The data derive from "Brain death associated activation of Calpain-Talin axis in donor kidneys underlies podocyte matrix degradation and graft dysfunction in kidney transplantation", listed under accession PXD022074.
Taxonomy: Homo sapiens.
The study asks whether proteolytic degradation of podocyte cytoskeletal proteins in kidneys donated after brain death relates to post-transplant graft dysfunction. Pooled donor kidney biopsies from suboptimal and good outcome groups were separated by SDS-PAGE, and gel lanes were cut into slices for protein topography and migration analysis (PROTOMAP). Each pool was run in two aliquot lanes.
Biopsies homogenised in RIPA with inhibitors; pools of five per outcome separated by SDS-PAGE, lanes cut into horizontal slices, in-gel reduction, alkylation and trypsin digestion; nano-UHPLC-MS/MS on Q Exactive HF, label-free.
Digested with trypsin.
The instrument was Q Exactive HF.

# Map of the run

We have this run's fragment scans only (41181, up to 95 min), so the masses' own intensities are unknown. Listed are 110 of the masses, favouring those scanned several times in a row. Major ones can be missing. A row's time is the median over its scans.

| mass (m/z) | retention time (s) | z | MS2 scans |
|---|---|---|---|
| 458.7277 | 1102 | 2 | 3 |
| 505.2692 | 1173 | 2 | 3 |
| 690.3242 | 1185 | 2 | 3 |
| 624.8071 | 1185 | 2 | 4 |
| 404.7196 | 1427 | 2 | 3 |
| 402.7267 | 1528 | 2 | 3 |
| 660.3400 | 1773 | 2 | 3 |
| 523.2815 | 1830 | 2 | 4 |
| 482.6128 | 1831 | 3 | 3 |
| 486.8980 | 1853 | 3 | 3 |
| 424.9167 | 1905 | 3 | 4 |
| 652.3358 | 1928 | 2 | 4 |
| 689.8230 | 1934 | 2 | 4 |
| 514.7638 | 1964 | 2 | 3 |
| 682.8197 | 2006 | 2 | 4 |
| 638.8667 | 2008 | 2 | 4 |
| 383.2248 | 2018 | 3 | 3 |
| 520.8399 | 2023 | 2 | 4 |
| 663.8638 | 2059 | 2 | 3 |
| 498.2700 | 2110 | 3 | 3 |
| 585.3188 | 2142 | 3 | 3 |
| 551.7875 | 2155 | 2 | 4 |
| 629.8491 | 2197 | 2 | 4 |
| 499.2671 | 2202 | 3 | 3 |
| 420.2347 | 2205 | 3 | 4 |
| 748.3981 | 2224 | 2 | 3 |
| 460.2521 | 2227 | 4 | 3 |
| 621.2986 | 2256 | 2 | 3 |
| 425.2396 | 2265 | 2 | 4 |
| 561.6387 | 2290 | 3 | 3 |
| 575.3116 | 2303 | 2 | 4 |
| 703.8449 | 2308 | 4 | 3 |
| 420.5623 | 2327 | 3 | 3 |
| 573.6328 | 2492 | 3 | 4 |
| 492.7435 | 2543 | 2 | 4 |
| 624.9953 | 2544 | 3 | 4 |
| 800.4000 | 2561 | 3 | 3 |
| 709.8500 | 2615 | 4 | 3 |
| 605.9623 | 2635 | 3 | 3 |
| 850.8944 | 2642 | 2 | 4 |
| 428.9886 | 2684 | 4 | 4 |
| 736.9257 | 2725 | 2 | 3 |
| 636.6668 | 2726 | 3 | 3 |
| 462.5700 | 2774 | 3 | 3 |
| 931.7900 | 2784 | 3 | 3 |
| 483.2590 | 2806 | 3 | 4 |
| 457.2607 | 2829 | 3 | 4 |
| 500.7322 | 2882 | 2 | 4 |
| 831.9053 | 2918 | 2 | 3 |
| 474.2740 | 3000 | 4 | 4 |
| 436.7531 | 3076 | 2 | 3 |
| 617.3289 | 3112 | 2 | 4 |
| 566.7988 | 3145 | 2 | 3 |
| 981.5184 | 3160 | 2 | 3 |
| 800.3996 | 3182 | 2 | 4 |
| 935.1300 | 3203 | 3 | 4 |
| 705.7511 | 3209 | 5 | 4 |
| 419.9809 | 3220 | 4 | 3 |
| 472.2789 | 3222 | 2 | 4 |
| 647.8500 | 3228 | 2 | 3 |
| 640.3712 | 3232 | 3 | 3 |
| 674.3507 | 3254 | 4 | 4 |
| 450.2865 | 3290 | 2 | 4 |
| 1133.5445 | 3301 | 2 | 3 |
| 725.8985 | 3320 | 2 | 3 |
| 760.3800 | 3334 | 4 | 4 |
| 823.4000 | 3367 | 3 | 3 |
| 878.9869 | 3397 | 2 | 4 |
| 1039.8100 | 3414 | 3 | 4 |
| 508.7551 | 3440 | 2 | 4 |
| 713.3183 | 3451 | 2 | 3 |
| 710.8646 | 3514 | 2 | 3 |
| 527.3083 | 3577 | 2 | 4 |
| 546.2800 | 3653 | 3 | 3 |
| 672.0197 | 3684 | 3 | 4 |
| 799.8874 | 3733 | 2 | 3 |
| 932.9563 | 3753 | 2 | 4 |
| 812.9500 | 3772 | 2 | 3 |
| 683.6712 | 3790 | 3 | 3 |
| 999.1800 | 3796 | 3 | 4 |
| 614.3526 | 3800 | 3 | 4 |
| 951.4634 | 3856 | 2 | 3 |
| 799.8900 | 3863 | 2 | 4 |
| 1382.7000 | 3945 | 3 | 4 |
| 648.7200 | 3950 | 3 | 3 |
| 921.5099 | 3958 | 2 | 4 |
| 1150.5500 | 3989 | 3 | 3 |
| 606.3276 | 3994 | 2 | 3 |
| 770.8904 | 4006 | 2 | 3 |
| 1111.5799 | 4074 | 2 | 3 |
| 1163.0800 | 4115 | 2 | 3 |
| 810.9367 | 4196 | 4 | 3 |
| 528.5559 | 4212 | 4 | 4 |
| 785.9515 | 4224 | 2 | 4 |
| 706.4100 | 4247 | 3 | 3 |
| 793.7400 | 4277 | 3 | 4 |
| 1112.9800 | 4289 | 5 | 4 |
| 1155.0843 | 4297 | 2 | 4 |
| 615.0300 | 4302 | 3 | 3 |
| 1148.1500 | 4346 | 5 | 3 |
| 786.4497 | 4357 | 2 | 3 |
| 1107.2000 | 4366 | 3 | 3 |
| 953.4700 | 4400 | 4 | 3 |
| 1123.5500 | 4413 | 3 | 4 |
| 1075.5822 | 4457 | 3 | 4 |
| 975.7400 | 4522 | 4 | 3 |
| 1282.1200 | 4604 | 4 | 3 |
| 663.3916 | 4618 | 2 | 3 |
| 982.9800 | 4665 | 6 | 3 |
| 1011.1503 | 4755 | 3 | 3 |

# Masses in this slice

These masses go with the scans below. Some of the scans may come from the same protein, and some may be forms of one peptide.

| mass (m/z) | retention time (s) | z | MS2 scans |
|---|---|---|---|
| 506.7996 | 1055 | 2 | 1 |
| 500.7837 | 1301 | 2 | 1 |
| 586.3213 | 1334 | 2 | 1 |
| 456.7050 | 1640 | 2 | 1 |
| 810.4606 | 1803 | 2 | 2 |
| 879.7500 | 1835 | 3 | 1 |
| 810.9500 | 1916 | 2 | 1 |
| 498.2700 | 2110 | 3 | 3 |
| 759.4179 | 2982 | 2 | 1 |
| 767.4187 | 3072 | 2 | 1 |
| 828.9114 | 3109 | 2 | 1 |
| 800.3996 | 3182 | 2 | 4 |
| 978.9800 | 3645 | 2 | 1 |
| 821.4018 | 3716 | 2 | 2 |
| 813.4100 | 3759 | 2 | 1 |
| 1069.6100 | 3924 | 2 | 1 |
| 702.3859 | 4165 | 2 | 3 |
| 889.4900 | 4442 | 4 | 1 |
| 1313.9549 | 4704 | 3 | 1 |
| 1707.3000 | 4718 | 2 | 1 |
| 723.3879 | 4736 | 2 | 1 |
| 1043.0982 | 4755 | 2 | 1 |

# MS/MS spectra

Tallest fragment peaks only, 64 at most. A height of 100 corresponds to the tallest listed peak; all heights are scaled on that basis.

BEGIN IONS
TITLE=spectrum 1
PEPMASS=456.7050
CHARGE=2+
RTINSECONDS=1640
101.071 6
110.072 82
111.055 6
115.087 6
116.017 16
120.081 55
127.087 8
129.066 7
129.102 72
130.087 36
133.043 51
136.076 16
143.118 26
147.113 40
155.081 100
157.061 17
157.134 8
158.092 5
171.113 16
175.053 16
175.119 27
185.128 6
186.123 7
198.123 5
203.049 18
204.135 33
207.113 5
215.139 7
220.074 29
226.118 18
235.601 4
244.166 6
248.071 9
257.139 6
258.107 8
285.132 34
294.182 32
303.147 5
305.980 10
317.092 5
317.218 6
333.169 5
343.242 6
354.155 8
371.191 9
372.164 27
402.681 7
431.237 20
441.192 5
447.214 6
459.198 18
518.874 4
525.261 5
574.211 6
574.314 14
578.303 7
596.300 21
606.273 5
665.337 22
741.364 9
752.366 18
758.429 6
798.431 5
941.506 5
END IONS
Proposed sequence: C(cam)SSFHFK (99%)
Peak assignments: 110.07 -> H immonium, 129.10 -> y1-18, 120.08 -> F immonium, 133.04 -> a1, 147.11 -> y1, 130.09 -> y1-17, 294.18 -> y2, 220.07 -> a2, 372.16 -> int. SFH, 665.34 -> y5, 431.24 -> y3, 752.37 -> y6, 459.20 -> int. SSFH, 248.07 -> b2, 354.16 -> int. SFH-18, 578.30 -> y4, 317.09 -> b3-18, 333.17 -> y5^2+

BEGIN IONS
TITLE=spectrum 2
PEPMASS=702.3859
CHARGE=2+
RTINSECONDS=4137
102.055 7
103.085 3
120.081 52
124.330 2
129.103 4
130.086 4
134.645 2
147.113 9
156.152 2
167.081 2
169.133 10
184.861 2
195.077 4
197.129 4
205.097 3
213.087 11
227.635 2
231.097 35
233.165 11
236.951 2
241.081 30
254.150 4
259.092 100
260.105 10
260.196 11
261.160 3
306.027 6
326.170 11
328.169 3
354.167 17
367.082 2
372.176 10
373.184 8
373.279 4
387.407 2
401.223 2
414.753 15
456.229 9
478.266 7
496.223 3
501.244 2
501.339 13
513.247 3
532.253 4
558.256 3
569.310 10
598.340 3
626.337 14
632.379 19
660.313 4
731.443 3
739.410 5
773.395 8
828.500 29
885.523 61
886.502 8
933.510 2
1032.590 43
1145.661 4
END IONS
Proposed sequence: EEIFGPVMQILK (99%)
Peak assignments: 259.09 -> b2, 885.52 -> y8, 120.08 -> F immonium, 1032.59 -> y9, 231.10 -> a2, 241.08 -> b2-18, 828.50 -> y7, 632.38 -> y5, 354.17 -> b3-18, 414.75 -> y7^2+, 501.34 -> y4, 260.20 -> y2, 233.17 -> int. IF-28, 260.11 -> int. MQ, 569.31 -> int. PVMQI, 372.18 -> b3, 169.13 -> int. PV-28, 456.23 -> int. PVMQ, 147.11 -> y1, 102.06 -> a1, 254.15 -> int. GPV, 373.28 -> y3, 197.13 -> int. PV, 130.09 -> y1-17, 129.10 -> y1-18, 731.44 -> y6, 558.26 -> b5-18, 328.17 -> int. PVM, 261.16 -> int. IF, 205.10 -> int. FG

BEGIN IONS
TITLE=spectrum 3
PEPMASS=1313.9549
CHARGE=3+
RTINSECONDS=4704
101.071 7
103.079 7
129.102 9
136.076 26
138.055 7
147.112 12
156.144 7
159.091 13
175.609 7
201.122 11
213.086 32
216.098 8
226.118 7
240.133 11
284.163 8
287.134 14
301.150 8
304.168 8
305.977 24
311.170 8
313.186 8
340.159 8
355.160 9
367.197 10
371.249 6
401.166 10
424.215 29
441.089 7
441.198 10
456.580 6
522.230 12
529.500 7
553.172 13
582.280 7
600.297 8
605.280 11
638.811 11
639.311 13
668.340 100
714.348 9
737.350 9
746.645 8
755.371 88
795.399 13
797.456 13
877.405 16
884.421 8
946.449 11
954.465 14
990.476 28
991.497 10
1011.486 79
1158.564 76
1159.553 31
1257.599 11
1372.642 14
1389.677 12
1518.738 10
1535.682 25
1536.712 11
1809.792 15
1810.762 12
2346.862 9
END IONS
Proposed sequence: (cam)-DLDKANYLSQALQAGTVWVNC(cam)YDVFGAQSPFGGYK (30%) / DLD(cam)KANYLSQALQAGTVWVNC(cam)YDVFGAQSPFGGYK (20%) / D(cam)LDKANYLSQALQAGTVWVNC(cam)YDVFGAQSPFGGYK (20%)
The peaks do not settle the modification site.
Peak assignments for the first candidate: 668.34 -> y6, 755.37 -> y7, 1011.49 -> y10, 1158.56 -> y11, 424.22 -> y4, 990.48 -> b8, 136.08 -> Y immonium, 877.41 -> b7, 1809.79 -> y16, 1372.64 -> y13, 954.47 -> y9, 287.13 -> int. SQA, 639.31 -> b11^2+ isotope, 159.09 -> W immonium, 553.17 -> int. NC(cam)YD, 147.11 -> y1, 522.23 -> int. PFGGY, 638.81 -> b11^2+, 201.12 -> int. LS, 367.20 -> y3, 401.17 -> b3, 129.10 -> y1-18, 714.35 -> b6, 600.30 -> b5, 216.10 -> int. SQ, 313.19 -> int. QAL, 101.07 -> Q immonium, 582.28 -> b5-18

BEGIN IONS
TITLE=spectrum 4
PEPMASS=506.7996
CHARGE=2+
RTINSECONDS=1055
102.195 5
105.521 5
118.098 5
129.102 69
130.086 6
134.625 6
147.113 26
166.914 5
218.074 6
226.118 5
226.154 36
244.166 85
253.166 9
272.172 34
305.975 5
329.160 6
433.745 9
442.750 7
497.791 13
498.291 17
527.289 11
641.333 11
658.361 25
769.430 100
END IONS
Proposed sequence: LRQENKPK (98%)
Peak assignments: 769.43 -> b6, 244.17 -> y2, 129.10 -> y1-18, 226.15 -> y2-18, 147.11 -> y1, 498.29 -> precursor-17^2+, 497.79 -> precursor-18^2+, 641.33 -> b5, 527.29 -> b4, 253.17 -> b2-17, 433.75 -> b7^2+, 130.09 -> y1-17

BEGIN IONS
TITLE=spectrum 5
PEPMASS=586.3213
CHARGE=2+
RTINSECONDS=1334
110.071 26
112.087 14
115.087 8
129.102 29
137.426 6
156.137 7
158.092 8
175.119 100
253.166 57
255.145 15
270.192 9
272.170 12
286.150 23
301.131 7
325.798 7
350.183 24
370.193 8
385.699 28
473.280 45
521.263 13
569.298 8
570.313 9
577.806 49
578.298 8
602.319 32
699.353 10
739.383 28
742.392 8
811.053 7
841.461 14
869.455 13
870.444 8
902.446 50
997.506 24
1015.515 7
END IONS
Proposed sequence: IRYHEAVQR (99%)
Peak assignments: 175.12 -> y1, 253.17 -> b2-17, 902.45 -> y7, 577.81 -> precursor-17^2+, 473.28 -> y4, 602.32 -> y5, 385.70 -> b6^2+, 739.38 -> y6, 110.07 -> H immonium, 997.51 -> b8, 350.18 -> b5^2+, 286.15 -> y2-17, 841.46 -> a7, 112.09 -> R-17 immonium, 521.26 -> y8-17^2+, 869.46 -> b7, 699.35 -> b5, 570.31 -> b4, 270.19 -> b2, 158.09 -> y1-17, 370.19 -> y6^2+, 301.13 -> int. YH

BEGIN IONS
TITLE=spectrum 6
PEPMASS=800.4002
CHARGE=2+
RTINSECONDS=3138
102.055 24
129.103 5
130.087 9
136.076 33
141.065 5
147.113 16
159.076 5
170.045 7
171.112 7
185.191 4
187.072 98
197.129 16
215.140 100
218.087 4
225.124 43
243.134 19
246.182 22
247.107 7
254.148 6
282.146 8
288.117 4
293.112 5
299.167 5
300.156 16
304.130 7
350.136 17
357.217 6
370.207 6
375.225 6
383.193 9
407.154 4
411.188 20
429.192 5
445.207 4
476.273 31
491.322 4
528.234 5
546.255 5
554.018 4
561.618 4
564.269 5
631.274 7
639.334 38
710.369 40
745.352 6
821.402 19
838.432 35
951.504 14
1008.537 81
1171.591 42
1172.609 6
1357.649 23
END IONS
Proposed sequence: ELGEYGLQAYTEVK (99%)
Peak assignments: 215.14 -> a2, 187.07 -> int. GE, 1008.54 -> y9, 225.12 -> b2-18, 1171.59 -> y10, 710.37 -> y6, 639.33 -> y5, 838.43 -> y7, 136.08 -> Y immonium, 476.27 -> y4, 102.06 -> a1, 1357.65 -> y12, 246.18 -> y2, 411.19 -> b4-18, 243.13 -> b2, 821.40 -> y7-17, 350.14 -> int. GEY, 147.11 -> y1, 300.16 -> b3, 951.50 -> y8, 130.09 -> y1-17, 282.15 -> b3-18, 631.27 -> b6-18, 171.11 -> int. LG, 375.23 -> y3, 357.22 -> y3-18, 370.21 -> int. GLQA, 429.19 -> b4, 129.10 -> y1-18, 159.08 -> int. GE-28, 293.11 -> int. EY, 407.15 -> int. GEYG

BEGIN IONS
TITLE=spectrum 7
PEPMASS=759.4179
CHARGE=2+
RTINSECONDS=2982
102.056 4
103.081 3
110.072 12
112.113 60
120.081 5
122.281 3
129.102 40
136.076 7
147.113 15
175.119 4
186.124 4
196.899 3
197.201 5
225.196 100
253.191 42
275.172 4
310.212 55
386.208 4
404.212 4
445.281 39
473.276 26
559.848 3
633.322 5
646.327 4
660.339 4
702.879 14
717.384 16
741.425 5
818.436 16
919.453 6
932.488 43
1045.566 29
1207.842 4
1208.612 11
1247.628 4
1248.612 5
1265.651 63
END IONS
Proposed sequence: none found

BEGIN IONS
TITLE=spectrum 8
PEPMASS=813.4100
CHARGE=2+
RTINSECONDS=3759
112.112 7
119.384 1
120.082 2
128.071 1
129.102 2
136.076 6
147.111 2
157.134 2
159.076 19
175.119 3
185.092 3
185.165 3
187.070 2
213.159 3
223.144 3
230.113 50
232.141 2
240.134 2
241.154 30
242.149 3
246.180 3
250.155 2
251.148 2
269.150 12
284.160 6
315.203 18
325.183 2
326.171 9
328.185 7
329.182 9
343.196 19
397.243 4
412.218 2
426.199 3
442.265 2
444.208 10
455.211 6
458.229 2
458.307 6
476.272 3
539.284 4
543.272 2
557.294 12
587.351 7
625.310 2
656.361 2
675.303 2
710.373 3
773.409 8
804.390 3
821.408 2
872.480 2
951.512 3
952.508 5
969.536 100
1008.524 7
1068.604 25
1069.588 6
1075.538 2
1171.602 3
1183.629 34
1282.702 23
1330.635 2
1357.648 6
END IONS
Relative to scan 6, this peptide measures about 26.02 Da heavier. The peaks in common include that scan's y1, y2, y4, y6, y8, y9, y10 and y12. Shifted by that mass: scan 6's b2 to 269.15, b3 to 326.17, b4 to 455.21.
Proposed sequence: (+26)-ELGEYGLQAYTEVK (75%)
Peak assignments: 241.15 -> a2, 269.15 -> b2, 326.17 -> b3, 1008.52 -> y9, 455.21 -> b4, 136.08 -> Y immonium, 1357.65 -> y12, 951.51 -> y8, 710.37 -> y6, 804.39 -> precursor-18^2+, 1171.60 -> y10, 246.18 -> y2, 476.27 -> y4, 129.10 -> y1-18, 147.11 -> y1, 675.30 -> b6, 821.41 -> y7-17, 128.07 -> a1

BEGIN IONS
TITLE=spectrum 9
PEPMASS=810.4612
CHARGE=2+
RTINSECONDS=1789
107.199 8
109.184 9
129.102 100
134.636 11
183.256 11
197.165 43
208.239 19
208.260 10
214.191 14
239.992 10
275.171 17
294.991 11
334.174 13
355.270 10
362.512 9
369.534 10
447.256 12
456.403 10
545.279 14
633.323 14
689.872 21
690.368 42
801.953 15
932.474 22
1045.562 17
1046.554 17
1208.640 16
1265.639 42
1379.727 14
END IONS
Proposed sequence: KILGYINTGKQEGAK (90%)
Peak assignments: 129.10 -> y1-18, 1265.64 -> y12, 932.47 -> y9, 689.87 -> y13^2+, 275.17 -> y3, 1045.56 -> y10, 1208.64 -> y11, 801.95 -> precursor-17^2+, 633.32 -> y12^2+, 214.19 -> a2, 334.17 -> int. LGY, 447.26 -> int. ILGY, 355.27 -> b3

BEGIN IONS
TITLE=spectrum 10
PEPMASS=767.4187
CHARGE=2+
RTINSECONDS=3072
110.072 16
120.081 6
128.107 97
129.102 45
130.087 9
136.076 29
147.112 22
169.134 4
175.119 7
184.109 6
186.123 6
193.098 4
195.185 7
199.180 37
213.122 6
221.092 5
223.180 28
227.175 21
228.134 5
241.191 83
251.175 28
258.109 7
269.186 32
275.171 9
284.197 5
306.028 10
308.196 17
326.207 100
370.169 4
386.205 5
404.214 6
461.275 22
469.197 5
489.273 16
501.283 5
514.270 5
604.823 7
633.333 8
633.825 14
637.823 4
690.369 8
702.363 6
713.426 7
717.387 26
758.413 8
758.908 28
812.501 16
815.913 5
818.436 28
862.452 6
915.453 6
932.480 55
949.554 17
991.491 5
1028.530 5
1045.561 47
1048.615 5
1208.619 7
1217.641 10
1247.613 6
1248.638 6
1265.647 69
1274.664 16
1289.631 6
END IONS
Against scan 9, this peptide measures about 86.09 Da lighter. The peaks in common include that scan's y3, y9, y10, y11, y12 and y12^2+. Moved by the same mass: that scan's b3 to 269.19 (b2 here).
Proposed sequence: (ac)-ILGYINTGKQEGAK (75%)
Peak assignments: 326.21 -> b3, 128.11 -> a1, 241.19 -> a2, 1265.65 -> y12, 932.48 -> y9, 1045.56 -> y10, 129.10 -> y1-18, 269.19 -> b2, 136.08 -> Y immonium, 758.91 -> precursor-17^2+, 251.18 -> b2-18, 818.44 -> y8, 717.39 -> y7, 461.28 -> a4, 147.11 -> y1, 308.20 -> b3-18, 489.27 -> b4, 275.17 -> y3, 130.09 -> y1-17, 758.41 -> precursor-18^2+, 633.33 -> y12^2+, 258.11 -> int. QE, 1208.62 -> y11, 604.82 -> y11^2+, 186.12 -> int. GK, 915.45 -> y9-17, 404.21 -> y4, 228.13 -> int. IN, 1028.53 -> y10-17, 221.09 -> int. GY, 386.21 -> y4-18, 193.10 -> int. GY-28

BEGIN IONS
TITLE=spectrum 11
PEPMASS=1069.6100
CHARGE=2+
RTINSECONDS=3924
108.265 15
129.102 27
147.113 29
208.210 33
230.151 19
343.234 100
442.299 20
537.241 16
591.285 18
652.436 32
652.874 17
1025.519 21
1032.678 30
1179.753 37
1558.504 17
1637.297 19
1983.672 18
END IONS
Proposed sequence: TKVMQEEIFGPILPIVPVK (90%)
Peak assignments: 343.23 -> y3, 1179.75 -> y11, 652.44 -> y6, 1032.68 -> y10, 147.11 -> y1, 129.10 -> y1-18, 442.30 -> y4, 230.15 -> b2

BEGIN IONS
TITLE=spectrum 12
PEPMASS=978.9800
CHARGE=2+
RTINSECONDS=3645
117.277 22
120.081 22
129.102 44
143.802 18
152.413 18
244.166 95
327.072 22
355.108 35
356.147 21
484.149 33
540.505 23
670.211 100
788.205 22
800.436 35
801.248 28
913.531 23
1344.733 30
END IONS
Proposed sequence: C(cam)N(-nh3)PEEGMITVLGSDKVPK (40%)
Peak assignments: 670.21 -> b6, 244.17 -> y2, 129.10 -> y1-18, 355.11 -> b3, 484.15 -> b4, 1344.73 -> y13, 801.25 -> b7, 356.15 -> int. PEE

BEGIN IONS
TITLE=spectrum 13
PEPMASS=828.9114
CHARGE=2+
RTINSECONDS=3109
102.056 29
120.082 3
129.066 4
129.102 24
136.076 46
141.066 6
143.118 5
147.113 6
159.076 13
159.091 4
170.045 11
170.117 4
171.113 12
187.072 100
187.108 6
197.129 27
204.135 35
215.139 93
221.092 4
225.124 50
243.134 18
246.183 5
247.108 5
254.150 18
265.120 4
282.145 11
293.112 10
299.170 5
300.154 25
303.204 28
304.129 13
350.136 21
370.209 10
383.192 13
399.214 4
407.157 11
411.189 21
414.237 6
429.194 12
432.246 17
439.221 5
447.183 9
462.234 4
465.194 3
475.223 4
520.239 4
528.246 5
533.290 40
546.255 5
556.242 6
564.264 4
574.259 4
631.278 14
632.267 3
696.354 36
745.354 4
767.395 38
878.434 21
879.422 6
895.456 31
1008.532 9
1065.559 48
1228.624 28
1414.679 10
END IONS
Compared with scan 6, the neutral mass is about 57.02 Da heavier. The peaks in common include scan 6's b2, b3, b4, y1 and y2. Moved by the same mass: that scan's y3 to 432.25, y4 to 533.29, y5 to 696.35, y6 to 767.40, y7 to 895.46.
Proposed sequence: ELGEYGLQAYTE(cam)VK (50%) / ELGEYGLQAYTEVK(cam) (20%)
The peaks do not settle the modification site.
Peak assignments for the first candidate: 187.07 -> int. GE, 215.14 -> a2, 225.12 -> b2-18, 1065.56 -> y9, 136.08 -> Y immonium, 533.29 -> y4, 767.40 -> y6, 696.35 -> y5, 895.46 -> y7, 102.06 -> a1, 1228.62 -> y10, 300.15 -> b3, 129.10 -> y1-18, 350.14 -> int. GEY, 878.43 -> y7-17, 411.19 -> b4-18, 243.13 -> b2, 432.25 -> y3, 631.28 -> b6-18, 159.08 -> int. GE-28, 171.11 -> int. LG, 429.19 -> b4, 282.15 -> b3-18, 407.16 -> int. GEYG, 293.11 -> int. EY, 1414.68 -> y12, 370.21 -> int. GLQA, 1008.53 -> y8, 414.24 -> y3-18, 147.11 -> y1, 299.17 -> int. GLQ, 143.12 -> int. LG-28, 247.11 -> int. YT-18, 246.18 -> y2, 439.22 -> y7-18^2+, 574.26 -> b5-18, 462.23 -> int. YGLQ, 221.09 -> int. YG, 265.12 -> int. YT

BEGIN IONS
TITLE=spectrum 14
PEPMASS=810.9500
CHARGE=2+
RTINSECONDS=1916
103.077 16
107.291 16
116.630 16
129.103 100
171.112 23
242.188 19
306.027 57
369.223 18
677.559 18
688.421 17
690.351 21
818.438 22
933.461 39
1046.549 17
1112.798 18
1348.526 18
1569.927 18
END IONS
Against scan 9, the neutral mass is about 0.98 Da heavier. Moved by the same mass, divided by the ion's charge: scan 9's y9 to 933.46, y10 to 1046.55, y13^2+ to 690.35.
Proposed sequence: KILGYIN(deam)TGKQEGAK (90%)
Peak assignments: 129.10 -> y1-18, 933.46 -> y9, 818.44 -> y8, 690.35 -> y13^2+, 242.19 -> b2, 1046.55 -> y10

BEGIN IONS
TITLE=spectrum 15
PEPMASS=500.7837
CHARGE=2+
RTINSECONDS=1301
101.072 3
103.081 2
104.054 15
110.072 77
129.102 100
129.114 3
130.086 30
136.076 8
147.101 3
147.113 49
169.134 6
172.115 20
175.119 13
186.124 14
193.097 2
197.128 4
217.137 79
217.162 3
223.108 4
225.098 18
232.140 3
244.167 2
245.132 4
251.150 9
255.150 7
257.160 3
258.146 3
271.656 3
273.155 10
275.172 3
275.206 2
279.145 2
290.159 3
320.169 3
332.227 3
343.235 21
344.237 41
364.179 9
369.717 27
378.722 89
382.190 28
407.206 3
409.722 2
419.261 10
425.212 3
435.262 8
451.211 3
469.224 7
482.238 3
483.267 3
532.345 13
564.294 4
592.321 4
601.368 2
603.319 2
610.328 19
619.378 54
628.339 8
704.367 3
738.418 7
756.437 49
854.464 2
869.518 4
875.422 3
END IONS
Proposed sequence: MIHSLSGKK (99%)
Peak assignments: 129.10 -> y1-18, 378.72 -> y7^2+, 217.14 -> a2, 110.07 -> H immonium, 619.38 -> y6, 147.11 -> y1, 756.44 -> y7, 130.09 -> y1-17, 382.19 -> b3, 369.72 -> y7-18^2+, 225.10 -> int. HS, 104.05 -> M immonium, 186.12 -> int. GK, 532.35 -> y5, 419.26 -> y4, 273.16 -> int. SGK, 251.15 -> int. IH, 364.18 -> b3-18, 435.26 -> y8^2+, 738.42 -> y7-18, 469.22 -> b4, 564.29 -> b5-18, 869.52 -> y8, 245.13 -> b2, 258.15 -> int. LSG, 425.21 -> int. HSLS, 332.23 -> y3, 451.21 -> b4-18, 854.46 -> b8, 275.21 -> y2, 601.37 -> y6-18

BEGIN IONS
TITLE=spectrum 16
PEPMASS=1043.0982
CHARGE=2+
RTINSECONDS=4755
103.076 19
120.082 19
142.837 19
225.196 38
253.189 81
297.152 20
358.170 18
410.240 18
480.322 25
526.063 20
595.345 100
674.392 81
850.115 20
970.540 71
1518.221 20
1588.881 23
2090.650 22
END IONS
Proposed sequence: (+26)-LLVQDFFLLPAQPMISVK (40%)
Peak assignments: 595.35 -> b5, 674.39 -> y6, 253.19 -> b2, 970.54 -> y9, 225.20 -> a2, 480.32 -> b4, 120.08 -> F immonium, 410.24 -> int. LPAQ

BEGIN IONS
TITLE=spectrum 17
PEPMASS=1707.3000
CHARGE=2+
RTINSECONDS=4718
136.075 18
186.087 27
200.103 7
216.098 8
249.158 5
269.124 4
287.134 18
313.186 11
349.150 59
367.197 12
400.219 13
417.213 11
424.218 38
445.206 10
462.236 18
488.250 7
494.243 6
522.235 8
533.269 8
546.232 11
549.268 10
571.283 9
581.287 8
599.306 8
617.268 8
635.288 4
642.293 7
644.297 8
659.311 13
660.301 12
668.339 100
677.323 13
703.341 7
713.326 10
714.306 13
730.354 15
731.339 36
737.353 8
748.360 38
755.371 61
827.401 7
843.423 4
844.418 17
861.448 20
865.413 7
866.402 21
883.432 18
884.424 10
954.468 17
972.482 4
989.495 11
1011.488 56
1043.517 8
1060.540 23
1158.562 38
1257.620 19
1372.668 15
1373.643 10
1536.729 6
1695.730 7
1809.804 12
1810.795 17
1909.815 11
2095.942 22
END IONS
Proposed sequence: ANYLSQALQAGTVWVN(deam)C(cam)YDVFGAQSPFGGYK isolated at M+1 (90%)
Peak assignments: 668.34 -> y6, 755.37 -> y7, 349.15 -> b3, 1011.49 -> y10, 1158.56 -> y11, 424.22 -> y4, 748.36 -> b7, 731.34 -> b7-17, 186.09 -> b2, 1060.54 -> b10, 2095.94 -> y18, 866.40 -> y8-17, 861.45 -> b8, 1257.62 -> y12, 136.08 -> Y immonium, 883.43 -> y8, 462.24 -> b4, 287.13 -> int. SQA, 1810.80 -> y16, 844.42 -> b8-17, 954.47 -> y9, 730.35 -> b7-18, 1372.67 -> y13, 659.31 -> b6-18, 677.32 -> b6, 400.22 -> int. LSQA, 367.20 -> y3, 660.30 -> b6-17, 313.19 -> int. QAL, 1909.82 -> y17, 989.50 -> b9, 549.27 -> b5, 445.21 -> b4-17, 571.28 -> y5, 216.10 -> int. SQ, 1043.52 -> b10-17, 737.35 -> y7-18, 522.24 -> int. PFGGY, 1695.73 -> y15, 865.41 -> y8-18, 200.10 -> int. QA, 269.12 -> int. SQA-18, 843.42 -> b8-18, 972.48 -> b9-17

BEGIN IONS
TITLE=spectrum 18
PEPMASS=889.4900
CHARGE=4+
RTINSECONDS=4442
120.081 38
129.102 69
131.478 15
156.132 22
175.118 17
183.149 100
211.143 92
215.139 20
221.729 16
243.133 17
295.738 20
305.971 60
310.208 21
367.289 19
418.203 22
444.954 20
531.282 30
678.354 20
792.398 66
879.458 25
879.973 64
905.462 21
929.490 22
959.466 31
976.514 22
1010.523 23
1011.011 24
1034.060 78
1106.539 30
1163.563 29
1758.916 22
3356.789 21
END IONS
Proposed sequence: TKVMQEEIFGPILPIVPVKNVDEAINFINER isolated at M+2 (90%)
Peak assignments: 1034.06 -> y18^2+, 792.40 -> y6, 120.08 -> F immonium, 1106.54 -> b9, 531.28 -> y4, 1163.56 -> b10, 879.46 -> y15^2+, 418.20 -> y3, 976.51 -> y8, 310.21 -> int. PIV, 678.35 -> y5, 175.12 -> y1

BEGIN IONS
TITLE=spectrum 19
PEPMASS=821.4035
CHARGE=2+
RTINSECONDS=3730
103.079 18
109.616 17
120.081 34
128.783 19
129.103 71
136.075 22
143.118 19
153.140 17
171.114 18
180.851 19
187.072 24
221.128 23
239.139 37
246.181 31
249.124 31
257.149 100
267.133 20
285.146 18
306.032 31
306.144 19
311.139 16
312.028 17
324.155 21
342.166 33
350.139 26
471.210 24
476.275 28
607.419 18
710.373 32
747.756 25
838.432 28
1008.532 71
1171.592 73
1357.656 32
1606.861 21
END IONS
Relative to scan 6, the neutral mass is about 42.01 Da heavier. Recurring here: scan 6's y2, y4, y6, y7, y9, y10 and y12. Shifted by that mass: that scan's b2 to 285.15, b3 to 342.17, b4 to 471.21.
Proposed sequence: (ac)-ELGEYGLQAYTEVK (65%)
Peak assignments: 257.15 -> a2, 1171.59 -> y10, 129.10 -> y1-18, 1008.53 -> y9, 342.17 -> b3, 710.37 -> y6, 1357.66 -> y12, 246.18 -> y2, 476.28 -> y4, 838.43 -> y7, 471.21 -> b4, 187.07 -> int. GE, 136.08 -> Y immonium, 324.16 -> b3-18, 267.13 -> b2-18, 143.12 -> int. LG-28, 171.11 -> int. LG, 285.15 -> b2

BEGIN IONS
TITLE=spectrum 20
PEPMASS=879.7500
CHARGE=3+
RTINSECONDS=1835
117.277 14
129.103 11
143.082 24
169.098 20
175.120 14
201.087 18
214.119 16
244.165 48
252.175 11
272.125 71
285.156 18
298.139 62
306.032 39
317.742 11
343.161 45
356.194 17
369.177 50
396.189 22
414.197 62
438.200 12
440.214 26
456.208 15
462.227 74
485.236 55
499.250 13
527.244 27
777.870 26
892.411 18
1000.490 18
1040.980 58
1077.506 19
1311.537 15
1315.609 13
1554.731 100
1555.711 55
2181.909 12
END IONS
Proposed sequence: none found

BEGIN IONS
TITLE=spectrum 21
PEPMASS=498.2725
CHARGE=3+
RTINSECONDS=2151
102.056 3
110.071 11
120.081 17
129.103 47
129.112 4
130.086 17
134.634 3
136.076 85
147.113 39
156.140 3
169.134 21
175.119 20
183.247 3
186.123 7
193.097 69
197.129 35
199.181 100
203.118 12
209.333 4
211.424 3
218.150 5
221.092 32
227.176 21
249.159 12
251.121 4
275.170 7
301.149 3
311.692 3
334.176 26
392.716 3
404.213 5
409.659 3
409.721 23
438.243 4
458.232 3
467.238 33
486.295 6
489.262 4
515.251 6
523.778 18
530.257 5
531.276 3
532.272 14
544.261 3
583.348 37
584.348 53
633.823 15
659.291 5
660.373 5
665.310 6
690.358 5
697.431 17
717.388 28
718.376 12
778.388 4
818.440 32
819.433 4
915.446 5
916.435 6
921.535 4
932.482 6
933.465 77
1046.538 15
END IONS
Relative to scan 14, this peptide measures about 128.09 Da lighter. Shared peaks include that scan's y8, y9, y10 and y13^2+.
Proposed sequence: ILGYIN(deam)TGKQEGAK (99%)
Peak assignments: 199.18 -> a2, 136.08 -> Y immonium, 933.47 -> y9, 193.10 -> int. GY-28, 129.10 -> y1-18, 147.11 -> y1, 467.24 -> y9^2+, 818.44 -> y8, 221.09 -> int. GY, 717.39 -> y7, 334.18 -> int. LGY, 409.72 -> y8^2+, 227.18 -> b2, 523.78 -> y10^2+, 130.09 -> y1-17, 1046.54 -> y10, 633.82 -> y12^2+, 532.27 -> y5, 275.17 -> y3, 186.12 -> int. GK, 916.44 -> y9-17, 515.25 -> y5-17, 690.36 -> y13^2+, 218.15 -> y2, 404.21 -> y4, 915.45 -> y9-18, 660.37 -> y6, 102.06 -> E immonium, 458.23 -> y9-18^2+

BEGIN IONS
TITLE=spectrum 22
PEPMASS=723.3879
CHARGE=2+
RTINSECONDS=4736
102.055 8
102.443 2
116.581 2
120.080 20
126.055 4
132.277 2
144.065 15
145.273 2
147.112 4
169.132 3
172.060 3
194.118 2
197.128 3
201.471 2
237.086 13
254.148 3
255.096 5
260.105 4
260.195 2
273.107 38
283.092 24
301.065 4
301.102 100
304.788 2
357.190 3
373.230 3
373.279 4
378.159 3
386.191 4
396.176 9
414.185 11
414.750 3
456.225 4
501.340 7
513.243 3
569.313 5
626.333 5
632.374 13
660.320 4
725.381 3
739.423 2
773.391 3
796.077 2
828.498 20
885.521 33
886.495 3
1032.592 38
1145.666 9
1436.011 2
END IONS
Relative to scan 2, this peptide measures about 42.00 Da heavier. Recurring here: that scan's y2, y3, y4, y5, y7, y7^2+, y8 and y9. Moved by the same mass: that scan's b2 to 301.10, b3 to 414.19.
Proposed sequence: (ac)-EEIFGPVMQILK (85%)
Peak assignments: 301.10 -> b2, 273.11 -> a2, 1032.59 -> y9, 885.52 -> y8, 283.09 -> b2-18, 120.08 -> F immonium, 828.50 -> y7, 144.07 -> a1, 632.37 -> y5, 414.19 -> b3, 396.18 -> b3-18, 1145.67 -> y10, 102.06 -> E immonium, 501.34 -> y4, 569.31 -> int. PVMQI, 147.11 -> y1, 386.19 -> a3, 456.23 -> int. PVMQ, 260.11 -> int. MQ, 373.28 -> y3, 414.75 -> y7^2+, 169.13 -> int. PV-28, 197.13 -> int. PV, 172.06 -> b1, 254.15 -> int. GPV, 260.20 -> y2

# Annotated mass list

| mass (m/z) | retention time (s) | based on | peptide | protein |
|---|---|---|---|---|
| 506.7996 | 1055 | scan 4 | LRQENKPK | ZFYVE19 |
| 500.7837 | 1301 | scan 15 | MIHSLSGKK | KMO |
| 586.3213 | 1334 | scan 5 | IRYHEAVQR | KMO |
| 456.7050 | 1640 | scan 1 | C(cam)SSFHFK | KMO |
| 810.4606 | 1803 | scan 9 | KILGYINTGKQEGAK | ALDH2 |
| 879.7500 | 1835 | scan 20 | unknown | - |
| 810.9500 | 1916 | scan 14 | KILGYIN(deam)TGKQEGAK | ALDH2 |
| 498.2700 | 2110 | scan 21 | ILGYIN(deam)TGKQEGAK | ALDH2 |
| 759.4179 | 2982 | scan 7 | unknown | - |
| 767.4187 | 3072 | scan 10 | (ac)-ILGYINTGKQEGAK (uncertain) | ALDH2, if the peptide is right |
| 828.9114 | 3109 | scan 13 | ELGEYGLQAYTE(cam)VK (uncertain) | ALDH2, if the peptide is right |
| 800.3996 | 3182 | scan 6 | ELGEYGLQAYTEVK | ALDH2 |
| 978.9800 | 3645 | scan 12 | C(cam)N(-nh3)PEEGMITVLGSDKVPK (only a guess) | KMO, if the peptide is right |
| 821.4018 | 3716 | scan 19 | (ac)-ELGEYGLQAYTEVK (uncertain) | ALDH2, if the peptide is right |
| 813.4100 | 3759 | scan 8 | (+26)-ELGEYGLQAYTEVK (uncertain) | ALDH2, if the peptide is right |
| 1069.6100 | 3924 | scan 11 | TKVMQEEIFGPILPIVPVK | ALDH3A2 |
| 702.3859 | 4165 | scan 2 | EEIFGPVMQILK | ALDH2 |
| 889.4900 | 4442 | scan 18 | TKVMQEEIFGPILPIVPVKNVDEAINFINER isolated at M+2 | ALDH3A2 |
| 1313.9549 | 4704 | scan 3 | (cam)-DLDKANYLSQALQAGTVWVNC(cam)YDVFGAQSPFGGYK (only a guess) | ALDH2, if the peptide is right |
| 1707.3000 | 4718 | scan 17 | ANYLSQALQAGTVWVN(deam)C(cam)YDVFGAQSPFGGYK isolated at M+1 | ALDH2 |
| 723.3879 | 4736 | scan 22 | (ac)-EEIFGPVMQILK | ALDH2 |
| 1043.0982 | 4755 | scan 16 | (+26)-LLVQDFFLLPAQPMISVK (only a guess) | KMO, if the peptide is right |

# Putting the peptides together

- Scans 1, 5 and 15: 3 peptides of Kynurenine 3-monooxygenase (KMO, O15229). These scans cover residues 86-94, 290-296 and 406-414 of its 486 residues. Scans 12 and 16 may belong here too.
- Scans 2, 6, 9, 14, 17, 21 and 22: 5 peptides of Aldehyde dehydrogenase, mitochondrial (ALDH2, P05091). These scans cover residues 369-383, 415-426, 456-486 and 493-506 of its 517 residues. Scans 3, 8, 10, 13 and 19 may belong here too.
- Scans 11 and 18: 2 peptides of Aldehyde dehydrogenase family 3 member A2 (ALDH3A2, P51648). These scans cover residues 325-355 of its 485 residues.